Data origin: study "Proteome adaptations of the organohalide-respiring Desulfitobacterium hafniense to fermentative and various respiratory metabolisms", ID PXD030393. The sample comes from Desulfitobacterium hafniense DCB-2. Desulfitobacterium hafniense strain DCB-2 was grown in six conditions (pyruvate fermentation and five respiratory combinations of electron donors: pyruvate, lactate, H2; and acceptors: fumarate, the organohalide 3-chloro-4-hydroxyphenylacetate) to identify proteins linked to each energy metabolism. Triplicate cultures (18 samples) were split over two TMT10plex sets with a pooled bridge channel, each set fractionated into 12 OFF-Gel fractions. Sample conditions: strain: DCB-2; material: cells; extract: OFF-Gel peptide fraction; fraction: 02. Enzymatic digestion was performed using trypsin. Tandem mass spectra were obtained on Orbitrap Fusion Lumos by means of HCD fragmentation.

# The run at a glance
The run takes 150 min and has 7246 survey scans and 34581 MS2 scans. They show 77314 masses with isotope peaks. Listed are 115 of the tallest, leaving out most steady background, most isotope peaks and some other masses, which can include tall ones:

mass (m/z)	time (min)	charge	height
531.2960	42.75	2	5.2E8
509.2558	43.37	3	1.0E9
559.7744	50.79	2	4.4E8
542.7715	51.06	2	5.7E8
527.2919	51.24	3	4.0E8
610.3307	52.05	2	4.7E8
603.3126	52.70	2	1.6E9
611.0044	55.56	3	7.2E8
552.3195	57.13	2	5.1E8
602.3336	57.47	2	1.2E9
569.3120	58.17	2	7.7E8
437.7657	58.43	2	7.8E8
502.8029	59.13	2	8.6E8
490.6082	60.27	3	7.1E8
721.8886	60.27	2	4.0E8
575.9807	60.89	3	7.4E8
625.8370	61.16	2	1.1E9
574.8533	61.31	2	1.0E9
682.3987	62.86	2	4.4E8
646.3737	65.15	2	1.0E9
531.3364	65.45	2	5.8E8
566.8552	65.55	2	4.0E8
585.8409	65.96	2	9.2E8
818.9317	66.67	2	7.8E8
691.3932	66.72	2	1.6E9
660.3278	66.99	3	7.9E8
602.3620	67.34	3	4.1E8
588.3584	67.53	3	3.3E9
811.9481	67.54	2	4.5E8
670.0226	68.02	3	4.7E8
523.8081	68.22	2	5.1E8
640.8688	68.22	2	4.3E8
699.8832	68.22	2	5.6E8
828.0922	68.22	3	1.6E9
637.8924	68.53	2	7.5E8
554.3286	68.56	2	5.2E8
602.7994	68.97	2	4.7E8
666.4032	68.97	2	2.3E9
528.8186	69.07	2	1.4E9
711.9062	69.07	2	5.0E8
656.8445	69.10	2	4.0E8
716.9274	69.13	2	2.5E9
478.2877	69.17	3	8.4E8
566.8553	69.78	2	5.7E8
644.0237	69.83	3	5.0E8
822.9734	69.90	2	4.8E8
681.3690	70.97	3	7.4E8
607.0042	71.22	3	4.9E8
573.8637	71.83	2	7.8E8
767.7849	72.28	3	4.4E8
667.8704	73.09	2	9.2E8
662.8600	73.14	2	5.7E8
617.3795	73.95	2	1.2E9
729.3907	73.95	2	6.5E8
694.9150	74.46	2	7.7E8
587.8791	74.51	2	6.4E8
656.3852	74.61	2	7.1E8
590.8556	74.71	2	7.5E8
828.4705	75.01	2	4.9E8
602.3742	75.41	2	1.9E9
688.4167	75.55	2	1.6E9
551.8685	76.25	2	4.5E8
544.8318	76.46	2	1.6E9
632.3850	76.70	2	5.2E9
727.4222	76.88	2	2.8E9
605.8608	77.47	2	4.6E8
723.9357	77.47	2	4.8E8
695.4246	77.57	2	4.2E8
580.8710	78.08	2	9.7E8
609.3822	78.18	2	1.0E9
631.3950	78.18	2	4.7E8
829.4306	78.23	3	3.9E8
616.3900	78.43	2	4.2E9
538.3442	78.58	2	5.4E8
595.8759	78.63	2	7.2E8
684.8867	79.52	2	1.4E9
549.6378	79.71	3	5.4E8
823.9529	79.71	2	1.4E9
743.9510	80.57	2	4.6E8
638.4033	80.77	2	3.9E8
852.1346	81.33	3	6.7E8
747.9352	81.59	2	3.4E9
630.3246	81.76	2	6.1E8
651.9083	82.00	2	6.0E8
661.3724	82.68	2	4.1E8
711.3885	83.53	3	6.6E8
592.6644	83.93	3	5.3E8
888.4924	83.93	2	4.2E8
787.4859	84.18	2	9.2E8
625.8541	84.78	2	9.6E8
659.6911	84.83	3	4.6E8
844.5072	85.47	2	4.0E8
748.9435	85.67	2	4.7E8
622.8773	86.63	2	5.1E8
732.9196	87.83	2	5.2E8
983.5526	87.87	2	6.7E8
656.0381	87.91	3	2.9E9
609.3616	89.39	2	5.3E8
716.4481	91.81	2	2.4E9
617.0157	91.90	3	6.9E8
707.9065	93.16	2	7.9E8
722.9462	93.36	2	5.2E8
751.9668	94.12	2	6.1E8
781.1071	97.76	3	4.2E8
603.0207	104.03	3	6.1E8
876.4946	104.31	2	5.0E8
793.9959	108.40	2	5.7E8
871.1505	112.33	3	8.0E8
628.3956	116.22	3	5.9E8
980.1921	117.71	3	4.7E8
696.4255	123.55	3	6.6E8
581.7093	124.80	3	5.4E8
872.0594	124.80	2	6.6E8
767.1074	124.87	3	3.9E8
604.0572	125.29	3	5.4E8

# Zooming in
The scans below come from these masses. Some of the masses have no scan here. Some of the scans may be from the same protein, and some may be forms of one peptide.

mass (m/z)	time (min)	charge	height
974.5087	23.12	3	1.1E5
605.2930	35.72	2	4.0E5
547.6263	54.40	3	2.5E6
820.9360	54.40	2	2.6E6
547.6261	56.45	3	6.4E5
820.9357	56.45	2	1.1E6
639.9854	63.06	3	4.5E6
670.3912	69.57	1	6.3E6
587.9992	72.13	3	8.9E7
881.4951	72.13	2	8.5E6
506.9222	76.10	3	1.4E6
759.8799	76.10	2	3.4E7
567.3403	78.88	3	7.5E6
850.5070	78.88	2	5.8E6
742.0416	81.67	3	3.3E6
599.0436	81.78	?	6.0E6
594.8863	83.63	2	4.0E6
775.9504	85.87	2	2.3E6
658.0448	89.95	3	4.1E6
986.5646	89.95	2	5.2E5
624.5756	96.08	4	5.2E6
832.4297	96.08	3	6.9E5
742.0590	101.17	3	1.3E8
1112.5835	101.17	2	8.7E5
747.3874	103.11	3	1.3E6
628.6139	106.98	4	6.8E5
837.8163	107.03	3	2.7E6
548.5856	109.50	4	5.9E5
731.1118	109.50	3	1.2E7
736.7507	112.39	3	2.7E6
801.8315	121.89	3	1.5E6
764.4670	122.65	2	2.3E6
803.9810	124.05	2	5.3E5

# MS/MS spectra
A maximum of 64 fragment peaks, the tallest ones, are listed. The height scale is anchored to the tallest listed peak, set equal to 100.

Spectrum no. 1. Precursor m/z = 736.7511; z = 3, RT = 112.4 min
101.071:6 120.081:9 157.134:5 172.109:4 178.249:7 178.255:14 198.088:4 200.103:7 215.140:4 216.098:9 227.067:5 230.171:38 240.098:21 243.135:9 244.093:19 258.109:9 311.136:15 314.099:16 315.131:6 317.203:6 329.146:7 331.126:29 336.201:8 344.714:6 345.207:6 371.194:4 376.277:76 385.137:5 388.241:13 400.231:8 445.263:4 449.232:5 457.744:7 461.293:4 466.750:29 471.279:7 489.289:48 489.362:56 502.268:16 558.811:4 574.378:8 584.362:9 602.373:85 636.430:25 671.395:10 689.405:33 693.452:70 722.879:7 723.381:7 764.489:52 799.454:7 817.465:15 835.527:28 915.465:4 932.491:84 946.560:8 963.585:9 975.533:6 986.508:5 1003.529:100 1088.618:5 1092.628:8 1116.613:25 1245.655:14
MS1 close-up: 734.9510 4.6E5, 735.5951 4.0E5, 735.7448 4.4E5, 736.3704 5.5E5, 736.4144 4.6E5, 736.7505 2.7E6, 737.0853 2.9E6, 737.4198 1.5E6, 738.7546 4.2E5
Peptide call: [TMT6plex]-SATLSQDAIEQAAGFLK[TMT6plex] [99%]
Source protein: DEAD/DEAH box helicase domain protein (Dhaf_2927, B8FYM7)
Explained peaks:
* 1003.53 = b8
* 602.37 = b4
* 932.49 = b7
* 376.28 = y1
* 693.45 = y4
* 489.36 = y2
* 764.49 = y5
* 489.29 = b3
* 230.17 = cleaved tag
* 689.41 = b5
* 331.13 = internal SQD
* 835.53 = y6
* 1116.61 = b9
* 636.43 = y3
* 240.10 = internal EQ-H2O
* 244.09 = internal QD
* 311.14 = internal EQA-H2O
* 817.47 = b6
* 1245.66 = b10
* 388.24 = b2
* 671.40 = b5-H2O
* 243.14 = internal IE
* 216.10 = internal SQ
* 963.59 = y7
* 120.08 = imm F
* 584.36 = b4-H2O
* 258.11 = internal EQ
* 1092.63 = y8
* 574.38 = a4
* 946.56 = y7-NH3
* 200.10 = internal QA
* 799.45 = b6-H2O
* 471.28 = b3-H2O
* 329.15 = internal EQA
* 101.07 = imm Q
* 975.53 = a8
* 315.13 = internal QDA
* 317.20 = b1
* 986.51 = b8-NH3
* 1088.62 = a9
* 198.09 = internal SQ-H2O
* 461.29 = a3
* 371.19 = internal IEQ
* 172.11 = internal QA-CO
* 215.14 = internal TL
* 915.47 = b7-NH3

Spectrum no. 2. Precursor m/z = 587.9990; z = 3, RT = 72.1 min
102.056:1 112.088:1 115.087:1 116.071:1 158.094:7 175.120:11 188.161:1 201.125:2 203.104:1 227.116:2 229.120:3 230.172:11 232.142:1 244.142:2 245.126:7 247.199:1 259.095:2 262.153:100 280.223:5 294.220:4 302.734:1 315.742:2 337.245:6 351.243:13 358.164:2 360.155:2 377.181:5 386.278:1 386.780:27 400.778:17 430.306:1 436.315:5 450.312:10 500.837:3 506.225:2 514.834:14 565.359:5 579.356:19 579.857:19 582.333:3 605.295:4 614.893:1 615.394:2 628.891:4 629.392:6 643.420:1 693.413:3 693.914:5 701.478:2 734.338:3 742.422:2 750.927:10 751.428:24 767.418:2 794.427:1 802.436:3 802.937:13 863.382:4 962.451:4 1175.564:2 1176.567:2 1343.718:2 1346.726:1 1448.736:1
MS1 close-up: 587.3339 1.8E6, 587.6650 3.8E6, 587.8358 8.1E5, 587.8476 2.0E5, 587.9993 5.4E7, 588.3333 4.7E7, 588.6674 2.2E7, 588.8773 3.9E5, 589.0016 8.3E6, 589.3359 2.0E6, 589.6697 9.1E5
Peptide call: [TMT6plex]-K[TMT6plex]NVVEEVEDSR [99%]
Source protein: Transcription termination/antitermination protein NusA (nusA, B8FR09)
Explained peaks:
* 262.15 = y2
* 579.86 = b6(2+) 13C
* 579.36 = b6(2+)
* 400.78 = b3(2+)
* 514.83 = b5(2+)
* 351.24 = b2(2+)
* 175.12 = y1
* 230.17 = cleaved tag
* 450.31 = b4(2+)
* 750.93 = b9(2+)
* 245.13 = y2-NH3
* 158.09 = y1-NH3
* 629.39 = b7(2+) 13C
* 377.18 = y3
* 628.89 = b7(2+)
* 863.38 = y7
* 962.45 = y8
* 294.22 = b1(2+)
* 605.30 = y5
* 734.34 = y6
* 693.41 = b8(2+)
* 229.12 = internal VE
* 244.14 = y2-H2O
* 201.13 = internal VE-CO
* 259.10 = internal EE
* 1176.57 = y10 13C
* 358.16 = internal VEE
* 1175.56 = y10
* 360.16 = y3-NH3
* 701.48 = b2
* 506.23 = y4
* 112.09 = imm R-NH3
* 102.06 = imm E

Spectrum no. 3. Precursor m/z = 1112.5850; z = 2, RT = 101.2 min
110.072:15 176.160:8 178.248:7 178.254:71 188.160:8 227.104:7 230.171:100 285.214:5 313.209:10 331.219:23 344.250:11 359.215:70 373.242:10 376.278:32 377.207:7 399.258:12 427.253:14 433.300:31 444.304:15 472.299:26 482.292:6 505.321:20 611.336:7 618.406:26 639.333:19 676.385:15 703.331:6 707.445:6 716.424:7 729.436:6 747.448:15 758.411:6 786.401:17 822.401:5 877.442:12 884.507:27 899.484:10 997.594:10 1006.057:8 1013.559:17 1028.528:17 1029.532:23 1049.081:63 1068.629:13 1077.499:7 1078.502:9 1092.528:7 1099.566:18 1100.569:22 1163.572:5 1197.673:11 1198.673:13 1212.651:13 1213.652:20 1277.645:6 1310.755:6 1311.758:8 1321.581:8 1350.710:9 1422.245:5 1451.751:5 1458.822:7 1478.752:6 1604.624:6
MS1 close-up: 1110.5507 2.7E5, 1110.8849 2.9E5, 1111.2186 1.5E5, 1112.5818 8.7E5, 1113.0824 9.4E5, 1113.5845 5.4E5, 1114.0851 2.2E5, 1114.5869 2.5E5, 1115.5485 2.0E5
Peptide call: [TMT6plex]-M[Oxidation]NM[Oxidation]EFIEALHELEK[TMT6plex] [90%]
Source protein: Transcription termination/antitermination protein NusA (nusA, B8FR09)
Explained peaks:
* 230.17 = cleaved tag
* 376.28 = y1
* 884.51 = y5
* 618.41 = y3
* 505.32 = y2
* 747.45 = y4
* 110.07 = imm H
* 427.25 = b2-CH4SO
* 1198.67 = y8 13C
* 1068.63 = y7
* 1197.67 = y8
* 997.59 = y6
* 1311.76 = y9 13C
* 377.21 = b1
* 1092.53 = b7-CH4SO
* 703.33 = b4-CH4SO
* 729.44 = y4-H2O
* 1310.76 = y9
* 1163.57 = b8-CH4SO

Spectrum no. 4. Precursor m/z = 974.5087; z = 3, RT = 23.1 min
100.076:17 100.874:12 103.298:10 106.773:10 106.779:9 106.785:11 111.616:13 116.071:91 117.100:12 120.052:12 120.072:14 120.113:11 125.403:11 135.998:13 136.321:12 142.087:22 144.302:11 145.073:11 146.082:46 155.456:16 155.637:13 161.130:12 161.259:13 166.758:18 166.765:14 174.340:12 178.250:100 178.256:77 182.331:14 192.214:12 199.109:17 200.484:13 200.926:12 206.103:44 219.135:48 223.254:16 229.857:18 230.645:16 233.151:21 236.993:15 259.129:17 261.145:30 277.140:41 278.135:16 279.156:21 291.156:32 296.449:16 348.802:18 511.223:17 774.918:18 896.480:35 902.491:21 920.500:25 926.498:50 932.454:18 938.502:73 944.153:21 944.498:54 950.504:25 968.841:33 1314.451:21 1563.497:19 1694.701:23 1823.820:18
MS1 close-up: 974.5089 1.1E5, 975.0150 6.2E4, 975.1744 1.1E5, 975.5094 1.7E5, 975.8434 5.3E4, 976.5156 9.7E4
Peptide call: no peptide assigned

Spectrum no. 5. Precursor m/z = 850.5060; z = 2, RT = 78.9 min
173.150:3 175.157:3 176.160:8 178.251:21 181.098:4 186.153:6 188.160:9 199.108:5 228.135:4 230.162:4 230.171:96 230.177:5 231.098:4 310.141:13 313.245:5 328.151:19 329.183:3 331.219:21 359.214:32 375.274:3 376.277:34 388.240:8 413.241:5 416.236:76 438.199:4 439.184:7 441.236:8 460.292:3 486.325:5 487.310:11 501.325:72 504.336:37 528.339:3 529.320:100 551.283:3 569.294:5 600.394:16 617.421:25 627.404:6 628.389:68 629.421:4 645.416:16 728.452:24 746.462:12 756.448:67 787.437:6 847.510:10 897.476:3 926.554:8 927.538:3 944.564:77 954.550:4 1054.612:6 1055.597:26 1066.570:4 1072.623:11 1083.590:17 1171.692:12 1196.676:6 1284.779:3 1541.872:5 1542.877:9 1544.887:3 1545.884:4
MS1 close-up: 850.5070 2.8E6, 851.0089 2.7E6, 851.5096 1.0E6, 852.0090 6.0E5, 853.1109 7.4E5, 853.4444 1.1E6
Peptide call: [TMT6plex]-EGIVQPTEIQK[TMT6plex] [99%]
Source protein: DEAD/DEAH box helicase domain protein (Dhaf_2927, B8FYM7)
Explained peaks:
* 529.32 = b3
* 230.17 = cleaved tag
* 944.56 = y6
* 416.24 = b2
* 501.33 = a3
* 628.39 = b4
* 756.45 = b5
* 504.34 = y2
* 376.28 = y1
* 359.21 = b1
* 1055.60 = y7-NH3
* 617.42 = y3
* 728.45 = y4-H2O
* 331.22 = a1
* 328.15 = internal PTE
* 1083.59 = b8
* 600.39 = y3-NH3
* 310.14 = internal PTE-H2O
* 746.46 = y4
* 1171.69 = y8
* 487.31 = y2-NH3
* 1072.62 = y7
* 847.51 = y5
* 926.55 = y6-H2O
* 388.24 = a2
* 441.24 = internal PTEI
* 1054.61 = y7-H2O
* 1196.68 = b9
* 486.33 = y2-H2O
* 569.29 = internal PTEIQ
* 199.11 = internal PT
* 228.14 = internal VQ
* 181.10 = internal PT-H2O
* 231.10 = internal TE
* 1066.57 = b8-NH3
* 954.55 = b7
* 927.54 = y6-NH3
* 1284.78 = y9

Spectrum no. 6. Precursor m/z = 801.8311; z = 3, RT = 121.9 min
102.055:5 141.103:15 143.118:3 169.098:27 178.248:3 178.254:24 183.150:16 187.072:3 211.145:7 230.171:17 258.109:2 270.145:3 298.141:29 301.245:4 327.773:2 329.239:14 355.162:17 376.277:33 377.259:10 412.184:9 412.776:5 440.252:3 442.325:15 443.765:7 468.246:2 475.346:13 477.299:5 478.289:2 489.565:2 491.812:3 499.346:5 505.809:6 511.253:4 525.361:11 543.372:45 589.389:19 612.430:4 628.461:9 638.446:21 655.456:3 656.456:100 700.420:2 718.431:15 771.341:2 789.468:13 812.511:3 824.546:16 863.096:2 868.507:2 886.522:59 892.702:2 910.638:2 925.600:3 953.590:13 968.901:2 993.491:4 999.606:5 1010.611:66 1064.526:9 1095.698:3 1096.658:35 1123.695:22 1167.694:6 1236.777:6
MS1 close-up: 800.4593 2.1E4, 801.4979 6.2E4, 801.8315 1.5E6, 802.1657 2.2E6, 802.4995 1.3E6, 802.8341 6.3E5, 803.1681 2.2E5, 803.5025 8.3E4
Peptide call: [TMT6plex]-VLTLPAEGLLAPLPAENVK[TMT6plex] [99%]
Source protein: Peptidoglycan-binding LysM (Dhaf_2273, B8FSU3)
Explained peaks:
* 656.46 = b4
* 1010.61 = b8
* 886.52 = y6
* 543.37 = b3
* 1096.66 = y8
* 376.28 = y1
* 298.14 = internal PAE
* 169.10 = internal PA
* 1123.70 = b9
* 638.45 = b4-H2O
* 589.39 = y3
* 355.16 = internal PAEG
* 230.17 = cleaved tag
* 183.15 = internal LP-CO
* 824.55 = b6
* 141.10 = internal PA-CO
* 718.43 = y4
* 442.33 = b2
* 329.24 = b1
* 475.35 = y2
* 953.59 = b7
* 789.47 = y5
* 525.36 = b3-H2O
* 628.46 = a4
* 412.18 = internal PAEN
* 443.77 = y6(2+)
* 211.15 = internal LP
* 1236.78 = b10
* 1167.69 = y9
* 999.61 = y7
* 102.06 = imm E
* 511.25 = internal PAENV
* 301.25 = a1
* 1095.70 = a9
* 187.07 = internal EG
* 925.60 = a7
* 468.25 = internal PAEGL
* 700.42 = y4-H2O
* 258.11 = internal AEG
* 868.51 = y6-H2O

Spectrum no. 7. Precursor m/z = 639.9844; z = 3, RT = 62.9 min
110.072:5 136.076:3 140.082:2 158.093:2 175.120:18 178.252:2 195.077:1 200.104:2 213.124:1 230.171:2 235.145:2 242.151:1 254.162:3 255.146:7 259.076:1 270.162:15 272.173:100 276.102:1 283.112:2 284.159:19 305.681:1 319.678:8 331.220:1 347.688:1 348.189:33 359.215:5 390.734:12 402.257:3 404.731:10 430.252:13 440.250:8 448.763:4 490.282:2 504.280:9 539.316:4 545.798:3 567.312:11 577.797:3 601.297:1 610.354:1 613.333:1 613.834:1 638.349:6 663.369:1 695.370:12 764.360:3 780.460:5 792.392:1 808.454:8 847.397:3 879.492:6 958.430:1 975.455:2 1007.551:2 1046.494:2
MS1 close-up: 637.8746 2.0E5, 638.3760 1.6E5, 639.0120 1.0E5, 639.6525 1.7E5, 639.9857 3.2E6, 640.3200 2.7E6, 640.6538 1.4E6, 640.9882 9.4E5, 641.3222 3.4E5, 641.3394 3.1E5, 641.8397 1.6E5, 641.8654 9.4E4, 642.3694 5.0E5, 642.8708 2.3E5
Peptide call: [TMT6plex]-EAHAGLAQM[Oxidation]YVDDPR [99%]
Source protein: Transcriptional regulator, MerR family (Dhaf_1083, B8FZR9)
Explained peaks:
* 272.17 = y2
* 348.19 = b5(2+)
* 284.16 = b3(2+)
* 175.12 = y1
* 430.25 = b2
* 695.37 = b5
* 567.31 = b3
* 404.73 = b6(2+)
* 504.28 = b8(2+)
* 319.68 = b4(2+)
* 440.25 = b7(2+)
* 808.45 = b6
* 255.15 = y2-NH3
* 638.35 = b4
* 879.49 = b7
* 359.22 = b1
* 780.46 = a6
* 110.07 = imm H
* 539.32 = a3
* 254.16 = y2-H2O
* 136.08 = imm Y
* 764.36 = y6
* 577.80 = b9(2+)
* 847.40 = y7-CH4SO
* 402.26 = a2
* 230.17 = cleaved tag
* 158.09 = y1-NH3
* 1007.55 = b8
* 1046.49 = y9-CH4SO
* 200.10 = internal AQ
* 975.46 = y8-CH4SO
* 331.22 = a1
* 610.35 = a4
* 601.30 = y5
* 276.10 = internal QM[Oxidation]
* 242.15 = internal AGL

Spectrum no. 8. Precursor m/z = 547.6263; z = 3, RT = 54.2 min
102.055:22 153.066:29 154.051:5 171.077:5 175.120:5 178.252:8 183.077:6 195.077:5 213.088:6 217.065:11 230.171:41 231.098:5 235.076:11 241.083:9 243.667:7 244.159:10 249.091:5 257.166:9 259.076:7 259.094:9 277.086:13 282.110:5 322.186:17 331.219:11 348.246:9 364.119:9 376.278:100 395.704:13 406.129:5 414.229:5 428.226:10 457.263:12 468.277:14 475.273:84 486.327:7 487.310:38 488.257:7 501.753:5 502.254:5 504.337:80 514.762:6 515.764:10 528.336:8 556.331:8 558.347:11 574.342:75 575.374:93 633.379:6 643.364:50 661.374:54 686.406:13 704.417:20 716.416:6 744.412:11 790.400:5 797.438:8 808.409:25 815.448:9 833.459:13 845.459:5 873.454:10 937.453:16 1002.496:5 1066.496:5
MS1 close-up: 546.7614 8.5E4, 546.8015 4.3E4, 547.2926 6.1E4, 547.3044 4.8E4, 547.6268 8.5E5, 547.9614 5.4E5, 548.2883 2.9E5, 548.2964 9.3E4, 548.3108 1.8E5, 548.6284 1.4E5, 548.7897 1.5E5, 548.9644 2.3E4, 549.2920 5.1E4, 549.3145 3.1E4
Peptide call: [TMT6plex]-TQVSM[Dioxidation]EEAQK[TMT6plex] [85%]
Source protein: Transcription termination/antitermination protein NusA (nusA, B8FR09)
Explained peaks:
* 376.28 = y1
* 575.37 = y3
* 504.34 = y2
* 230.17 = cleaved tag
* 487.31 = y2-NH3
* 808.41 = b5
* 102.06 = imm E
* 704.42 = y4
* 937.45 = b6
* 686.41 = y4-H2O
* 833.46 = y5
* 331.22 = b1
* 558.35 = b3
* 244.16 = y2-NH3(2+)
* 815.45 = y5-H2O
* 486.33 = y2-H2O
* 1066.50 = b7
* 790.40 = b5-H2O

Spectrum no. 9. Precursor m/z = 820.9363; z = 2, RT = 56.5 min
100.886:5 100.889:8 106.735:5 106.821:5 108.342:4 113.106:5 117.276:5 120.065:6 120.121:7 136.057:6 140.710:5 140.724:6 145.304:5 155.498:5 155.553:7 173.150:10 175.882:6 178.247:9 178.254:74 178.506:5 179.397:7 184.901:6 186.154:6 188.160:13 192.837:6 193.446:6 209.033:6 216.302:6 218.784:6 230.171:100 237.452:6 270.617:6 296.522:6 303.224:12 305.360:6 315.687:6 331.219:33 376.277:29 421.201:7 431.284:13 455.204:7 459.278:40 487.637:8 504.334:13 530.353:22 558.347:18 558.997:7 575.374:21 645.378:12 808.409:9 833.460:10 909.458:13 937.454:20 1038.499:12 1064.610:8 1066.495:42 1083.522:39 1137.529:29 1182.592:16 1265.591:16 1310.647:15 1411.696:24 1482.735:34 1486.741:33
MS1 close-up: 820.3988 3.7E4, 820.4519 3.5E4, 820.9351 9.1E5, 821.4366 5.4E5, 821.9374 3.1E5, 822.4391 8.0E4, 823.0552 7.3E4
Same neutral mass as scan 8, in a different charge state, but 2 min later. Recurring here: that scan's b3, b5, b6, b7, y1, y2, y3 and y5.
Peptide call: [TMT6plex]-TQVSM[Dioxidation]EEAQK[TMT6plex] [90%]
Source protein: Transcription termination/antitermination protein NusA (nusA, B8FR09)
Explained peaks:
* 230.17 = cleaved tag
* 1066.50 = b7
* 459.28 = b2
* 1083.52 = y7
* 331.22 = b1
* 1137.53 = b8
* 376.28 = y1
* 530.35 = a3
* 575.37 = y3
* 937.45 = b6
* 558.35 = b3
* 1265.59 = b9
* 1182.59 = y8
* 1310.65 = y9
* 504.33 = y2
* 431.28 = a2
* 909.46 = a6
* 1038.50 = a7
* 645.38 = b4
* 303.22 = a1
* 833.46 = y5
* 808.41 = b5

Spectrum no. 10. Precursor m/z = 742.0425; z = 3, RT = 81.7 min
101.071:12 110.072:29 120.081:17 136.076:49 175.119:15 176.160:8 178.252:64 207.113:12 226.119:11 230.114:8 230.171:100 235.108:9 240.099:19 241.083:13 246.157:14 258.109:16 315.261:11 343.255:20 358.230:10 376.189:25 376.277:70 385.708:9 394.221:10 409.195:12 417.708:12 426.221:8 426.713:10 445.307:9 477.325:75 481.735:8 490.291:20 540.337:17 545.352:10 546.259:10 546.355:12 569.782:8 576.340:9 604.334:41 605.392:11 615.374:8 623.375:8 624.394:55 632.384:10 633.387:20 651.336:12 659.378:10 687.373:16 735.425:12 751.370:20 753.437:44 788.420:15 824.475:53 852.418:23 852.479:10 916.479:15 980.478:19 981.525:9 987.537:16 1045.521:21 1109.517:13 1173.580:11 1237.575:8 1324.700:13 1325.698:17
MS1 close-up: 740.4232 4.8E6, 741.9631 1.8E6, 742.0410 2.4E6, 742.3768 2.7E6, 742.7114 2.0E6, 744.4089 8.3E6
Peptide call: [TMT6plex]-LM[Oxidation]NM[Oxidation]TQEQYAEFTK[TMT6plex] [99%]
Source protein: Transcriptional regulator, MerR family (Dhaf_1083, B8FZR9)
Explained peaks:
* 230.17 = cleaved tag
* 477.33 = y2
* 376.28 = y1
* 624.39 = y3
* 824.48 = y5
* 136.08 = imm Y
* 753.44 = y4
* 604.33 = b3
* 852.42 = b5
* 1045.52 = b7-CH4SO
* 751.37 = b4
* 343.26 = b1
* 490.29 = b2
* 240.10 = internal QE-H2O
* 980.48 = b6
* 120.08 = imm F
* 540.34 = b3-CH4SO
* 987.54 = y6
* 687.37 = b4-CH4SO
* 258.11 = internal QE
* 788.42 = b5-CH4SO
* 916.48 = b6-CH4SO
* 1109.52 = b7
* 735.43 = y4-H2O
* 101.07 = imm Q
* 207.11 = internal YA-CO
* 315.26 = a1
* 1173.58 = b8-CH4SO
* 576.34 = a3
* 235.11 = internal YA
* 1237.58 = b8
* 230.11 = internal TQ

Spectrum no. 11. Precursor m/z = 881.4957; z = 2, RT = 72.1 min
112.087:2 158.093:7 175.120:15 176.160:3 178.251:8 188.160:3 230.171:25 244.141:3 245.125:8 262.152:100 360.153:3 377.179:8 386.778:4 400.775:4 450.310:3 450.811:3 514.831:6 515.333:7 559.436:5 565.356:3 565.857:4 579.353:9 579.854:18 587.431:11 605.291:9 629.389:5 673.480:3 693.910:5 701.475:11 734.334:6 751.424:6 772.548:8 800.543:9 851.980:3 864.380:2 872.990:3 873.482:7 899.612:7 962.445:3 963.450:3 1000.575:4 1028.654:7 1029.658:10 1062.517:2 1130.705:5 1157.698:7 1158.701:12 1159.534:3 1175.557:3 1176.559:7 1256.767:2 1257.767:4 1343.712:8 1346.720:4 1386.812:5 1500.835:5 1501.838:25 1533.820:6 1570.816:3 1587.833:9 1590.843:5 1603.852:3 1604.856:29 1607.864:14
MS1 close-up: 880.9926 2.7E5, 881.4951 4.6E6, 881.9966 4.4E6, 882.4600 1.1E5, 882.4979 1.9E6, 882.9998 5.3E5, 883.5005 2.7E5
Same neutral mass as scan 2, at another charge and at about the same time. Recurring here: that scan's b6(2+), y1, y2, y3, y5, y6, y8 and y10.
Peptide call: [TMT6plex]-K[TMT6plex]NVVEEVEDSR [99%]
Source protein: Transcription termination/antitermination protein NusA (nusA, B8FR09)
Explained peaks:
* 262.15 = y2
* 230.17 = cleaved tag
* 175.12 = y1
* 701.48 = b2
* 587.43 = b1
* 579.35 = b6(2+)
* 800.54 = b3
* 605.29 = y5
* 377.18 = y3
* 245.13 = y2-NH3
* 772.55 = a3
* 899.61 = b4
* 515.33 = b5(2+) 13C
* 1028.65 = b5
* 158.09 = y1-NH3
* 1157.70 = b6
* 734.33 = y6
* 514.83 = b5(2+)
* 1500.84 = b9
* 559.44 = a1
* 244.14 = y2-H2O
* 360.15 = y3-NH3
* 963.45 = y8 13C
* 1175.56 = y10
* 962.45 = y8
* 673.48 = a2
* 1256.77 = b7
* 112.09 = imm R-NH3

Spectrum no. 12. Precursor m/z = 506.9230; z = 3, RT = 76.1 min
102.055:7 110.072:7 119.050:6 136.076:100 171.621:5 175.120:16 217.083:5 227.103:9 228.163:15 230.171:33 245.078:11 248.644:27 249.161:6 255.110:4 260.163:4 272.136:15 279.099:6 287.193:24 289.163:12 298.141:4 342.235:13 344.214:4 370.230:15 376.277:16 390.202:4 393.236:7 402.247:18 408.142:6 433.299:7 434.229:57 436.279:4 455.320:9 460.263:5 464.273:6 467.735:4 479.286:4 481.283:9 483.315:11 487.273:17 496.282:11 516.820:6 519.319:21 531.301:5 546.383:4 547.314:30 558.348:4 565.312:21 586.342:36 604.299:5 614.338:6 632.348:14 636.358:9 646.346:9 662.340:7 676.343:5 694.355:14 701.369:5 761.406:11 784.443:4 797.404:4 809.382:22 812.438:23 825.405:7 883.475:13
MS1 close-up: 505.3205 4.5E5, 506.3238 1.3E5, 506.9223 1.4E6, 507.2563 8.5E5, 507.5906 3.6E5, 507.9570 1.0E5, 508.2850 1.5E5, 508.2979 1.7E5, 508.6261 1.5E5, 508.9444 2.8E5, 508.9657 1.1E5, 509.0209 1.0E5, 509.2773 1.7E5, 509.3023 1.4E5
Peptide call: [TMT6plex]-GM[Oxidation]IYDEYINR [99%]
Source protein: Transcription termination/antitermination protein NusA (nusA, B8FR09)
Explained peaks:
* 136.08 = imm Y
* 434.23 = b2
* 230.17 = cleaved tag
* 547.31 = b3
* 287.19 = b1
* 809.38 = y6
* 565.31 = y4
* 519.32 = a3
* 402.25 = y3
* 175.12 = y1
* 272.14 = y2-NH3
* 370.23 = b2-CH4SO
* 694.36 = y5
* 289.16 = y2
* 761.41 = b5-CH4SO
* 483.32 = b3-CH4SO
* 245.08 = internal DE
* 102.06 = imm E
* 825.41 = b5
* 408.14 = internal YDE
* 279.10 = internal YD
* 676.34 = y5-H2O
* 217.08 = internal DE-CO
* 797.40 = a5

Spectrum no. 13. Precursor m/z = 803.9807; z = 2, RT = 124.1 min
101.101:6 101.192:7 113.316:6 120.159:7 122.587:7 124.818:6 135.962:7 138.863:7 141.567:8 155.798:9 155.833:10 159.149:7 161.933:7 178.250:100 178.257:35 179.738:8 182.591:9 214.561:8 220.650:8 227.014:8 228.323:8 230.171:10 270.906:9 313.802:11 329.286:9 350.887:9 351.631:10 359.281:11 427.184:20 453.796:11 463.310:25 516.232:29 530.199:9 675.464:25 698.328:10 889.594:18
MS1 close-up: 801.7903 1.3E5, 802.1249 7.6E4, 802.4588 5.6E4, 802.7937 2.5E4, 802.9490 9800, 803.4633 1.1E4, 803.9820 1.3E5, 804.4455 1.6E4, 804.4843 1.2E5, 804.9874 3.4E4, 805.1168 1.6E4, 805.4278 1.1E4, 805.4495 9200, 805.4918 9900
Peptide call: unassigned

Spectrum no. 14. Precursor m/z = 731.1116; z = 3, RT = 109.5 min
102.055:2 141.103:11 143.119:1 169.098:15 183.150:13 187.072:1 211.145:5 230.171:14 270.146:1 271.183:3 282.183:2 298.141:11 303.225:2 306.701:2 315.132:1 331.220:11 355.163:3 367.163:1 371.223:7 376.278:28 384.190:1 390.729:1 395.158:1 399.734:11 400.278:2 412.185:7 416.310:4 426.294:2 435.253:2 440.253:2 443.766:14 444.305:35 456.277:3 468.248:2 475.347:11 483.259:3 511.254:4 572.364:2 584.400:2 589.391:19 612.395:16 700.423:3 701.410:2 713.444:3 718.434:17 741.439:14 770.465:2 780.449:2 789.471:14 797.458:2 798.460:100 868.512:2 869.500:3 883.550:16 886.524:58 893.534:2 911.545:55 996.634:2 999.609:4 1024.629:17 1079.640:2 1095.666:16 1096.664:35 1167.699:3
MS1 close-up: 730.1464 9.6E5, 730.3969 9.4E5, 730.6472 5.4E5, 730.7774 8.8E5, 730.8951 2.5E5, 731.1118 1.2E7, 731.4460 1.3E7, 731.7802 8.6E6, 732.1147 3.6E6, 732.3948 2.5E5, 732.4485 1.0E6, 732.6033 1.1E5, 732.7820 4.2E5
Relative to scan 6, this peptide measures about 212.16 Da lighter. The peaks in common include scan 6's y3, y4, y5, y6, y6(2+), y7, y8 and y9. Shifted by that mass: scan 6's b3 to 331.22 (b1 here), b4 to 444.31 (b2 here), b6 to 612.40 (b4 here), b7 to 741.44 (b5 here), b8 to 798.46 (b6 here).
Peptide call: [TMT6plex]-TLPAEGLLAPLPAENVK[TMT6plex] [99%]
Source protein: Peptidoglycan-binding LysM (Dhaf_2273, B8FSU3)
Explained peaks:
* 798.46 = b6
* 886.52 = y6
* 911.55 = b7
* 1096.66 = y8
* 444.31 = b2
* 376.28 = y1
* 589.39 = y3
* 718.43 = y4
* 1024.63 = b8
* 1095.67 = b9
* 612.40 = b4
* 883.55 = a7
* 169.10 = internal PA
* 443.77 = y6(2+)
* 230.17 = cleaved tag
* 741.44 = b5
* 789.47 = y5
* 183.15 = internal LP-CO
* 475.35 = y2
* 141.10 = internal PA-CO
* 298.14 = internal PAE
* 331.22 = b1
* 412.19 = internal PAEN
* 211.15 = internal LP
* 416.31 = a2
* 999.61 = y7
* 511.25 = internal PAENV
* 700.42 = y4-H2O
* 869.50 = y6-NH3
* 713.44 = a5
* 355.16 = internal PAEG
* 1167.70 = y9
* 893.53 = b7-H2O
* 996.63 = a8
* 426.29 = b2-H2O
* 102.06 = imm E
* 584.40 = a4
* 701.41 = y4-NH3
* 303.23 = a1
* 572.36 = y3-NH3
* 770.47 = a6
* 780.45 = b6-H2O
* 468.25 = internal PAEGL
* 282.18 = internal LPA
* 435.25 = y6-NH3(2+)
* 1079.64 = y8-NH3
* 868.51 = y6-H2O
* 187.07 = internal EG
* 315.13 = internal AEN

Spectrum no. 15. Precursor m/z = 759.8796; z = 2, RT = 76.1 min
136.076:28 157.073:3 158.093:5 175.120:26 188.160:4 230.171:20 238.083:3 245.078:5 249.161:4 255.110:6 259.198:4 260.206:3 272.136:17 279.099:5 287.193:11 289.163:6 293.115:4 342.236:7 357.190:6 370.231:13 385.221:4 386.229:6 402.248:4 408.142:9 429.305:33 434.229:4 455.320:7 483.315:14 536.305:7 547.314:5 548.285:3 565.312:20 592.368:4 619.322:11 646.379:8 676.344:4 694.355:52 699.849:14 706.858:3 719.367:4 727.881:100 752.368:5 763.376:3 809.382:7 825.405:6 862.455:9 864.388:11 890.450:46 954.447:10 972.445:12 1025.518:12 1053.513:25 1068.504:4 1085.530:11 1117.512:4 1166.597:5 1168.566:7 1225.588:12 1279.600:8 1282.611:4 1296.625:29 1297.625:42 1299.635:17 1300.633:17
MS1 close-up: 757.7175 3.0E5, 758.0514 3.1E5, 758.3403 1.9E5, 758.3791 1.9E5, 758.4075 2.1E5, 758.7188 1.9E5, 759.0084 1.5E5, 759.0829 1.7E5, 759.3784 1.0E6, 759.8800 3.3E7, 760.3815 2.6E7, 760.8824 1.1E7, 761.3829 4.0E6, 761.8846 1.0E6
Same neutral mass as scan 12, at another charge and at about the same time. The peaks in common include that scan's b3, b5, y1, y2, y3, y4, y5 and y6.
Peptide call: [TMT6plex]-GM[Oxidation]IYDEYINR [99%]
Source protein: Transcription termination/antitermination protein NusA (nusA, B8FR09)
Explained peaks:
* 727.88 = p-CH4SO(2+)
* 694.36 = y5
* 890.45 = b6-CH4SO
* 136.08 = imm Y
* 175.12 = y1
* 1053.51 = b7-CH4SO
* 565.31 = y4
* 230.17 = cleaved tag
* 272.14 = y2-NH3
* 483.32 = b3-CH4SO
* 370.23 = b2-CH4SO
* 972.45 = y7
* 287.19 = b1
* 1085.53 = y8
* 954.45 = b6
* 408.14 = internal YDE
* 646.38 = b4-CH4SO
* 1168.57 = y9-CH4SO
* 809.38 = y6
* 289.16 = y2
* 825.41 = b5
* 158.09 = y1-NH3
* 547.31 = b3
* 1166.60 = b8-CH4SO
* 385.22 = y3-NH3
* 676.34 = y5-H2O
* 402.25 = y3
* 1068.50 = y8-NH3
* 434.23 = b2
* 259.20 = a1
* 1117.51 = b7
* 548.29 = y4-NH3

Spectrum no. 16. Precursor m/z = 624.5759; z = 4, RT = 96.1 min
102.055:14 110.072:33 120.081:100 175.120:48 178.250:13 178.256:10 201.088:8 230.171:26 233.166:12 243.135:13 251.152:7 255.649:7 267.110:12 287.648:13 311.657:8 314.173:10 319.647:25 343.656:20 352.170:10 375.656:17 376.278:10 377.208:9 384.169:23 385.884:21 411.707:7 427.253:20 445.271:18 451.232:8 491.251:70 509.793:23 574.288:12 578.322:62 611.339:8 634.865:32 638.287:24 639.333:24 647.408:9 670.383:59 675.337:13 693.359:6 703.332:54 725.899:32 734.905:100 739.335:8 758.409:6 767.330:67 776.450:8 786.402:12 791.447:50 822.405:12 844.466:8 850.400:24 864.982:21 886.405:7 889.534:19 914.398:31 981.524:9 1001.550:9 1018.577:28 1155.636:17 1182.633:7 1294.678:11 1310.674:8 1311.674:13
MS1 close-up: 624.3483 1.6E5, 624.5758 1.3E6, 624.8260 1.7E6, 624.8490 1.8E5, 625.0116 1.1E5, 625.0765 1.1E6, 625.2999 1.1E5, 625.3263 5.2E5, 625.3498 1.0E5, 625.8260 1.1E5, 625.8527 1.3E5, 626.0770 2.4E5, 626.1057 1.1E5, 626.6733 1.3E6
Against scan 3, the neutral mass is about 271.12 Da heavier. Recurring here: scan 3's b1. Shifted by that mass: scan 3's y1 to 647.41 (y3 here), y2 to 776.45 (y4 here), y3 to 889.53 (y5 here), y4 to 1018.58 (y6 here), y5 to 1155.64 (y7 here).
Peptide call: [TMT6plex]-M[Oxidation]NM[Oxidation]EFIEALHELEK[TMT6plex]DR [99%]
Source protein: Transcription termination/antitermination protein NusA (nusA, B8FR09)
Explained peaks:
* 120.08 = imm F
* 734.91 = y10(2+)
* 491.25 = b2
* 767.33 = b4
* 578.32 = y7(2+)
* 670.38 = y9(2+)
* 703.33 = b4-CH4SO
* 791.45 = y11(2+)
* 175.12 = y1
* 110.07 = imm H
* 634.87 = y8(2+)
* 725.90 = y10-H2O(2+)
* 914.40 = b5
* 1018.58 = y6
* 230.17 = cleaved tag
* 638.29 = b3
* 850.40 = b5-CH4SO
* 509.79 = y6(2+)
* 864.98 = y12(2+)
* 385.88 = y7(3+)
* 427.25 = b2-CH4SO
* 889.53 = y5
* 445.27 = y5(2+)
* 1155.64 = y7
* 102.06 = imm E
* 243.14 = internal IE
* 574.29 = b3-CH4SO
* 267.11 = internal HE
* 314.17 = internal IEA
* 1001.55 = y6-NH3
* 647.41 = y3
* 377.21 = b1
* 739.34 = a4
* 776.45 = y4
* 201.09 = internal EA
* 451.23 = internal EALH
* 251.15 = internal LH
* 886.41 = a5

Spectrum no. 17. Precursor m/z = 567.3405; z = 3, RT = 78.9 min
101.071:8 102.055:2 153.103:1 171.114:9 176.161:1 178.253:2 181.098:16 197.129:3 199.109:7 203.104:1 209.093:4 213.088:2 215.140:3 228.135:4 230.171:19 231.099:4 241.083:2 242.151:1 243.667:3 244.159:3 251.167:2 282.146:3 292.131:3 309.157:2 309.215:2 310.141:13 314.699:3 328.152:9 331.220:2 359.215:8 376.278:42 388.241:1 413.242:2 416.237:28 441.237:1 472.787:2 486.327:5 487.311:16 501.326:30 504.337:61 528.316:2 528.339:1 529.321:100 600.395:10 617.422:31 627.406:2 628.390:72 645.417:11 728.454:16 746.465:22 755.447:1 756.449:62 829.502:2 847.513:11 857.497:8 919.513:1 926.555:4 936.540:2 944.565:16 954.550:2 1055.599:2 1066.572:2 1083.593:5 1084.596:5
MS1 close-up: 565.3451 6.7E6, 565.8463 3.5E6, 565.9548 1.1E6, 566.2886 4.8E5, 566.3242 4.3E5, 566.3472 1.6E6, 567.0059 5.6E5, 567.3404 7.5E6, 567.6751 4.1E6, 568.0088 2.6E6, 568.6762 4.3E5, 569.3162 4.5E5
Same neutral mass as scan 5, in a different charge state and at about the same time. Recurring here: that scan's b7, b8, y1, y2, y3, y4, y5 and y6.
Peptide call: [TMT6plex]-EGIVQPTEIQK[TMT6plex] [99%]
Source protein: DEAD/DEAH box helicase domain protein (Dhaf_2927, B8FYM7)
Explained peaks:
* 529.32 = b3
* 628.39 = b4
* 756.45 = b5
* 504.34 = y2
* 376.28 = y1
* 617.42 = y3
* 501.33 = a3
* 416.24 = b2
* 746.47 = y4
* 230.17 = cleaved tag
* 728.45 = y4-H2O
* 944.57 = y6
* 487.31 = y2-NH3
* 181.10 = internal PT-H2O
* 310.14 = internal PTE-H2O
* 847.51 = y5
* 600.40 = y3-NH3
* 328.15 = internal PTE
* 171.11 = internal GI
* 101.07 = imm Q
* 359.22 = b1
* 199.11 = internal PT
* 1084.60 = b8 13C
* 486.33 = y2-H2O
* 1083.59 = b8
* 926.56 = y6-H2O
* 228.14 = internal VQ
* 231.10 = internal TE
* 244.16 = y2-NH3(2+)
* 213.09 = internal TE-H2O
* 102.06 = imm E
* 1066.57 = b8-NH3
* 331.22 = a1
* 936.54 = b7-H2O
* 472.79 = y6(2+)
* 954.55 = b7
* 1055.60 = y7-NH3
* 829.50 = y5-H2O
* 309.22 = y3(2+)
* 441.24 = internal PTEI
* 388.24 = a2
* 242.15 = internal IQ
* 203.10 = internal TE-CO

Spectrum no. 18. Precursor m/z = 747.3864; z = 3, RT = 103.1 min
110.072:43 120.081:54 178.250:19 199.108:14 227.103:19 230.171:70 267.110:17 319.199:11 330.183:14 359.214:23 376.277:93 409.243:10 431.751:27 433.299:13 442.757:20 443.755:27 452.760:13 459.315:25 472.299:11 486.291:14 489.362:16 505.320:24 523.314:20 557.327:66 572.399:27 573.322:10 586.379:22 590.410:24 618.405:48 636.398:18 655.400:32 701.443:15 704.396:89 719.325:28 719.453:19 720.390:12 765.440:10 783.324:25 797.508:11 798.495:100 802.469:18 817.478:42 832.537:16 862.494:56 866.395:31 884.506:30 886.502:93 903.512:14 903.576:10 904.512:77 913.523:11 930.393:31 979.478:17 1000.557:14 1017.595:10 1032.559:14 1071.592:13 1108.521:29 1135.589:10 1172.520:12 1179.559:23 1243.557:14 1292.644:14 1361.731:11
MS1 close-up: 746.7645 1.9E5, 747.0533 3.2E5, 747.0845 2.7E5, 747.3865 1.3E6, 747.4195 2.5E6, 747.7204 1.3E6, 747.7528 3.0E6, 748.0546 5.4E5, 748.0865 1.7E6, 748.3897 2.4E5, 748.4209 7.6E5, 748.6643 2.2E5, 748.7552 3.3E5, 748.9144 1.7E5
Compared with scan 3, this peptide measures about 15.98 Da heavier. The peaks in common include scan 3's y1, y2, y3 and y5.
Peptide call: [TMT6plex]-M[Dioxidation]NM[Oxidation]EFIEALHELEK[TMT6plex] [90%]
Source protein: Transcription termination/antitermination protein NusA (nusA, B8FR09)
Explained peaks:
* 376.28 = y1
* 230.17 = cleaved tag
* 120.08 = imm F
* 618.41 = y3
* 110.07 = imm H
* 866.40 = b5-CH4SO
* 930.39 = b5
* 884.51 = y5
* 1108.52 = b7-CH4SO
* 719.33 = b4-CH4SO
* 783.32 = b4
* 505.32 = y2
* 1179.56 = b8-CH4SO
* 442.76 = y5(2+)
* 979.48 = b6-CH4SO
* 1292.64 = b9-CH4SO
* 1243.56 = b8
* 1172.52 = b7

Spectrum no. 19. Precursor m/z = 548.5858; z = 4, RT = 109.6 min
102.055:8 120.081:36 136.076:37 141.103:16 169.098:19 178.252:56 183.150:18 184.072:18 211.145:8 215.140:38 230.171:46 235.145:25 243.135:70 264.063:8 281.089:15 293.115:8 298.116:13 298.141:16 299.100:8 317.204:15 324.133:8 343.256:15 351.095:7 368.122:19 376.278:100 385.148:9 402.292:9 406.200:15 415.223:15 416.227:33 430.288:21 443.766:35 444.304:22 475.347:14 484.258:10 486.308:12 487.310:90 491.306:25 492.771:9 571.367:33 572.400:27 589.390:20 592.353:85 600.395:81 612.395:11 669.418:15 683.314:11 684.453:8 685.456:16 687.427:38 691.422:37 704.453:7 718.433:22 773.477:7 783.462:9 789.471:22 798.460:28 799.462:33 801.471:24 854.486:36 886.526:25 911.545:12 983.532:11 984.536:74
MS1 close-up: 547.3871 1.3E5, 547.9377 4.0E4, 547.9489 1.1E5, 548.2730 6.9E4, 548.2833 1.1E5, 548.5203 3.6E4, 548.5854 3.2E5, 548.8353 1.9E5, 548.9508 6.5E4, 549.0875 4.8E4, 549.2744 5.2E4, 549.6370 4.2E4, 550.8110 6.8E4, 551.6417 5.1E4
Same neutral mass as scan 14, at another charge and at about the same time. Recurring here: that scan's b7, y1, y2, y3, y4, y5, y6 and y6(2+).
Peptide call: [TMT6plex]-TLPAEGLLAPLPAENVK[TMT6plex] [98%]
Source protein: Peptidoglycan-binding LysM (Dhaf_2273, B8FSU3)
Explained peaks:
* 376.28 = y1
* 230.17 = cleaved tag
* 443.77 = y6(2+)
* 798.46 = b6
* 886.53 = y6
* 491.31 = y7-H2O(2+)
* 444.30 = b2
* 789.47 = y5
* 718.43 = y4
* 589.39 = y3
* 298.14 = internal PAE
* 475.35 = y2
* 911.55 = b7
* 612.40 = b4
* 102.06 = imm E

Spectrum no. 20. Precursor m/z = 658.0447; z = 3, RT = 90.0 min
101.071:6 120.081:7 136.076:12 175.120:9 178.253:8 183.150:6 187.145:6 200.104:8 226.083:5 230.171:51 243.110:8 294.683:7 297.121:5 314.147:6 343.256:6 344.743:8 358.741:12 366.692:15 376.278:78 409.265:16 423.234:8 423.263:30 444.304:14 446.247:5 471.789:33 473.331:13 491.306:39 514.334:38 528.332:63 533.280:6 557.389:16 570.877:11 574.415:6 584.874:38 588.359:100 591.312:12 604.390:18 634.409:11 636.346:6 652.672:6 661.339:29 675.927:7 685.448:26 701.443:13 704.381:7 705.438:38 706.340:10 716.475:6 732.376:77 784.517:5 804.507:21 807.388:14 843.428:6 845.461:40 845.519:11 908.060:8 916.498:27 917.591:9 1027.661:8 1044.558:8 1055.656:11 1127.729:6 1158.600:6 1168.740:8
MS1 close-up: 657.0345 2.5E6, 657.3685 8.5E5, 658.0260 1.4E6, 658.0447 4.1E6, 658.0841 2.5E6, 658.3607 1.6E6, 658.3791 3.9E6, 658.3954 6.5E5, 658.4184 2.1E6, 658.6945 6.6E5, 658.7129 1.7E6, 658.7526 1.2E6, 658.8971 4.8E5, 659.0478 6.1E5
Peptide call: [TMT6plex]-SESQALAQNLIPDK[TMT6plex] [99%]
Source protein: Transcription termination/antitermination protein NusA (nusA, B8FR09)
Explained peaks:
* 588.36 = y3
* 376.28 = y1
* 732.38 = b5
* 230.17 = cleaved tag
* 845.46 = b6
* 491.31 = y2
* 661.34 = b4
* 916.50 = b7
* 701.44 = y4
* 1044.56 = b8
* 294.68 = y3(2+)
* 704.38 = a5
* 1158.60 = b9
* 314.15 = internal AQN
* 101.07 = imm Q
* 533.28 = b3
* 446.25 = b2
Probable second peptide in the scan: [TMT6plex]-K[TMT6plex]EEPLLVTIDK[TMT6plex] (3+, m/z 658.08): y3 604.39, y4 705.44, b2 716.48, y5 804.51, b3 845.52, y6 917.59, b5 1055.66, y8 1127.73, b6 1168.74

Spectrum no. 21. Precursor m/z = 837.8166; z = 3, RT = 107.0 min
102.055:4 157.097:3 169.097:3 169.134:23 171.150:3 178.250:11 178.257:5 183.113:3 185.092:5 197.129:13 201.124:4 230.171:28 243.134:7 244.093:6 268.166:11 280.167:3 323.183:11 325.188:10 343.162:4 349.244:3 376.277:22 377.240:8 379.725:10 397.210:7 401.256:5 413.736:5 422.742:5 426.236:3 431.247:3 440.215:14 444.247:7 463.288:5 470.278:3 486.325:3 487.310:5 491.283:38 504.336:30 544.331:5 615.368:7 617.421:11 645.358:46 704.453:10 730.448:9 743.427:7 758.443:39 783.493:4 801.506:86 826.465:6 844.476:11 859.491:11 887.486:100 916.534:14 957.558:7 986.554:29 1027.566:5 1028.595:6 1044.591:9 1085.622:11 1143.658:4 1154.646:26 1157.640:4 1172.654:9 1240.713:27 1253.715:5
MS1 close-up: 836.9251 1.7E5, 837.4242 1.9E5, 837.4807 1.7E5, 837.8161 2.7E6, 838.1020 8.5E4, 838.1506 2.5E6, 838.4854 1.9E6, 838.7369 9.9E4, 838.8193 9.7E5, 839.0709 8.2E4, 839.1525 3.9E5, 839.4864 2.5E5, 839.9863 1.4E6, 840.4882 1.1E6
Peptide call: [TMT6plex]-FNPGLEVVSVPVQDPSIQK[TMT6plex] [99%]
Source protein: Peptidoglycan-binding LysM (Dhaf_2273, B8FSU3)
Explained peaks:
* 887.49 = b6
* 801.51 = y5
* 645.36 = b4
* 758.44 = b5
* 491.28 = b2
* 504.34 = y2
* 986.55 = b7
* 230.17 = cleaved tag
* 1240.71 = y9
* 1154.65 = b9-H2O
* 169.13 = internal VP-CO
* 376.28 = y1
* 440.22 = internal PVQD
* 916.53 = y6
* 197.13 = internal VP
* 268.17 = internal PGL
* 859.49 = a6
* 1085.62 = b8
* 617.42 = y3
* 325.19 = internal PVQ
* 704.45 = y4
* 730.45 = a5
* 1172.65 = b9
* 1044.59 = y7
* 377.24 = b1
* 397.21 = internal PGLE
* 243.13 = internal LE
* 244.09 = internal QD
* 487.31 = y2-NH3
* 463.29 = a2
* 1027.57 = y7-NH3
* 185.09 = internal PS
* 401.26 = y5(2+)
* 1253.72 = b10-H2O
* 102.06 = imm E
* 783.49 = y5-H2O
* 201.12 = internal SI
* 1143.66 = y8
* 343.16 = internal VQD
* 157.10 = internal PS-CO
* 486.33 = y2-H2O
* 183.11 = internal SI-H2O
* 349.24 = a1
* 426.24 = internal PSIQ

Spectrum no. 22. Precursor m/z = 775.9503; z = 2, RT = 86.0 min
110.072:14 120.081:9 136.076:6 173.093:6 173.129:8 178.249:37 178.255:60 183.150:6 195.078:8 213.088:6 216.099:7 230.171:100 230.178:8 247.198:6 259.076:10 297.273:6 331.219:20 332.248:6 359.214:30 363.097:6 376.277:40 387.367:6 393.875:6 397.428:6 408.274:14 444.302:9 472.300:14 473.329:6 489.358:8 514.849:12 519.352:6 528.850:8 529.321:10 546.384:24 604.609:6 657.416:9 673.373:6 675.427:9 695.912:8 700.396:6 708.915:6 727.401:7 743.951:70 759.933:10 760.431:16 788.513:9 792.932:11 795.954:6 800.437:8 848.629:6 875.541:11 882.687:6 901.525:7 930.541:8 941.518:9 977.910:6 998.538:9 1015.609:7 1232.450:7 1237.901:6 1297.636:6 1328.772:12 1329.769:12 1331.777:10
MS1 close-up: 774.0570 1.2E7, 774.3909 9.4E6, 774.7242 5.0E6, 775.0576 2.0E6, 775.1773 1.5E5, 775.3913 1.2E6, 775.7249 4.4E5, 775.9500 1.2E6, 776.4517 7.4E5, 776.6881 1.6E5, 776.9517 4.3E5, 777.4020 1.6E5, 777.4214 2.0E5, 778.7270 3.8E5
Peptide call: [TMT6plex]-ELGM[Oxidation]SLEGIK[TMT6plex] [99%]
Source protein: Transcriptional regulator, MerR family (Dhaf_1083, B8FZR9)
Explained peaks:
* 230.17 = cleaved tag
* 743.95 = p-CH4SO(2+)
* 376.28 = y1
* 359.21 = b1
* 546.38 = y3
* 331.22 = a1
* 472.30 = b2
* 875.54 = y6
* 529.32 = b3
* 444.30 = a2
* 788.51 = y5
* 657.42 = y4-H2O
* 941.52 = b7-CH4SO
* 675.43 = y4
* 998.54 = b8-CH4SO
* 489.36 = y2
* 1015.61 = y8-CH4SO

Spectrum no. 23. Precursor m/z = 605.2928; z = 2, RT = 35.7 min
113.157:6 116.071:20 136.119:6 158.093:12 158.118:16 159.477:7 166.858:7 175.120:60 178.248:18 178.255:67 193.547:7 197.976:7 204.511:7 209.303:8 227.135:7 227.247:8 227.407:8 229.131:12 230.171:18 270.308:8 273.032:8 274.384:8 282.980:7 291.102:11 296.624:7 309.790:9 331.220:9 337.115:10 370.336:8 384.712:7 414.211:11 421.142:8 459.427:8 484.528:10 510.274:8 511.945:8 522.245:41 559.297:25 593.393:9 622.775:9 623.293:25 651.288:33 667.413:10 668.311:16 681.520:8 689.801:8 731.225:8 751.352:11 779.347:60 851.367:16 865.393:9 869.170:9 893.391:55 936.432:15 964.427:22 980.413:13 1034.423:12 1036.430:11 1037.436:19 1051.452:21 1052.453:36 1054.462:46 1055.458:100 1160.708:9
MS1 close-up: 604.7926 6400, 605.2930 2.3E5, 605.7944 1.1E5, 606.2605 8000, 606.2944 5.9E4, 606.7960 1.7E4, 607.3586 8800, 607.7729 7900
Peptide call: [TMT6plex]-EM[Dioxidation]EQNAAR [90%]
Source protein: UPF0145 protein Dhaf_3855 (Dhaf_3855, B8FS83)
Explained peaks:
* 175.12 = y1
* 779.35 = b4
* 893.39 = b5
* 522.25 = b2
* 651.29 = b3
* 559.30 = y5
* 623.29 = a3
* 964.43 = b6
* 230.17 = cleaved tag
* 851.37 = y7
* 936.43 = a6
* 229.13 = y2-NH3
* 158.09 = y1-NH3
* 414.21 = y4-NH3
* 751.35 = a4
* 865.39 = a5
* 331.22 = a1
* 421.14 = internal M[Dioxidation]EQ

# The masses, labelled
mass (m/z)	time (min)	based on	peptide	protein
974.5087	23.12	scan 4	unknown	-
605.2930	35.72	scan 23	[TMT6plex]-EM[Dioxidation]EQNAAR	Dhaf_3855
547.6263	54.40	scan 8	[TMT6plex]-TQVSM[Dioxidation]EEAQK[TMT6plex]	nusA
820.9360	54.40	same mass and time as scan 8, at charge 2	[TMT6plex]-TQVSM[Dioxidation]EEAQK[TMT6plex]	nusA
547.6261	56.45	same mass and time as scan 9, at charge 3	[TMT6plex]-TQVSM[Dioxidation]EEAQK[TMT6plex]	nusA
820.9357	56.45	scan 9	[TMT6plex]-TQVSM[Dioxidation]EEAQK[TMT6plex]	nusA
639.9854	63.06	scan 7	[TMT6plex]-EAHAGLAQM[Oxidation]YVDDPR	Transcriptional regulator, MerR family (B8FZR9)
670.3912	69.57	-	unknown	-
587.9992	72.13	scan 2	[TMT6plex]-K[TMT6plex]NVVEEVEDSR	nusA
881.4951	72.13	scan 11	[TMT6plex]-K[TMT6plex]NVVEEVEDSR	nusA
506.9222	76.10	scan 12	[TMT6plex]-GM[Oxidation]IYDEYINR	nusA
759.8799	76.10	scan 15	[TMT6plex]-GM[Oxidation]IYDEYINR	nusA
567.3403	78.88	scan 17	[TMT6plex]-EGIVQPTEIQK[TMT6plex]	DEAD/DEAH box helicase domain protein (B8FYM7)
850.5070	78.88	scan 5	[TMT6plex]-EGIVQPTEIQK[TMT6plex]	DEAD/DEAH box helicase domain protein (B8FYM7)
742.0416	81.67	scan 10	[TMT6plex]-LM[Oxidation]NM[Oxidation]TQEQYAEFTK[TMT6plex]	Transcriptional regulator, MerR family (B8FZR9)
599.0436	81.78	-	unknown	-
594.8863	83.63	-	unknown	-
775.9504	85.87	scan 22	[TMT6plex]-ELGM[Oxidation]SLEGIK[TMT6plex]	Transcriptional regulator, MerR family (B8FZR9)
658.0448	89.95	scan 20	[TMT6plex]-SESQALAQNLIPDK[TMT6plex]	nusA
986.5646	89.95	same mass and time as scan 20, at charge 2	[TMT6plex]-SESQALAQNLIPDK[TMT6plex]	nusA
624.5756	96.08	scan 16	[TMT6plex]-M[Oxidation]NM[Oxidation]EFIEALHELEK[TMT6plex]DR	nusA
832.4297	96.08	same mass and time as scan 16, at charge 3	[TMT6plex]-M[Oxidation]NM[Oxidation]EFIEALHELEK[TMT6plex]DR	nusA
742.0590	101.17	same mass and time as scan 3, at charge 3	[TMT6plex]-M[Oxidation]NM[Oxidation]EFIEALHELEK[TMT6plex]	nusA
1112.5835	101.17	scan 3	[TMT6plex]-M[Oxidation]NM[Oxidation]EFIEALHELEK[TMT6plex]	nusA
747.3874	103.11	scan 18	[TMT6plex]-M[Dioxidation]NM[Oxidation]EFIEALHELEK[TMT6plex]	nusA
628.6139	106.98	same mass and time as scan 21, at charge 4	[TMT6plex]-FNPGLEVVSVPVQDPSIQK[TMT6plex]	Peptidoglycan-binding LysM (B8FSU3)
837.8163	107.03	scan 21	[TMT6plex]-FNPGLEVVSVPVQDPSIQK[TMT6plex]	Peptidoglycan-binding LysM (B8FSU3)
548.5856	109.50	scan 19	[TMT6plex]-TLPAEGLLAPLPAENVK[TMT6plex]	Peptidoglycan-binding LysM (B8FSU3)
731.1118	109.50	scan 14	[TMT6plex]-TLPAEGLLAPLPAENVK[TMT6plex]	Peptidoglycan-binding LysM (B8FSU3)
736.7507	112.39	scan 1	[TMT6plex]-SATLSQDAIEQAAGFLK[TMT6plex]	DEAD/DEAH box helicase domain protein (B8FYM7)
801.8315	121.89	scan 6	[TMT6plex]-VLTLPAEGLLAPLPAENVK[TMT6plex]	Peptidoglycan-binding LysM (B8FSU3)
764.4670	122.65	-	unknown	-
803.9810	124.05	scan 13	unknown	-

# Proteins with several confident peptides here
- Scans 1, 5 and 17: 2 peptides of DEAD/DEAH box helicase domain protein (Dhaf_2927, B8FYM7). These scans cover residues 26-36 and 190-206 of its 443 residues.
- Scans 2, 3, 8, 9, 11, 12, 15, 16, 18 and 20: 6 peptides of Transcription termination/antitermination protein NusA (nusA, B8FR09). These scans cover residues 1-16, 62-82, 124-133 and 339-352 of its 493 residues.
- Scans 6, 14, 19 and 21: 3 peptides of Peptidoglycan-binding LysM (Dhaf_2273, B8FSU3). These scans cover residues 191-209 and 476-494 of its 546 residues.
- Scans 7, 10 and 22: 3 peptides of Transcriptional regulator, MerR family (Dhaf_1083, B8FZR9). These scans cover residues 57-66, 155-168 and 212-226 of its 254 residues.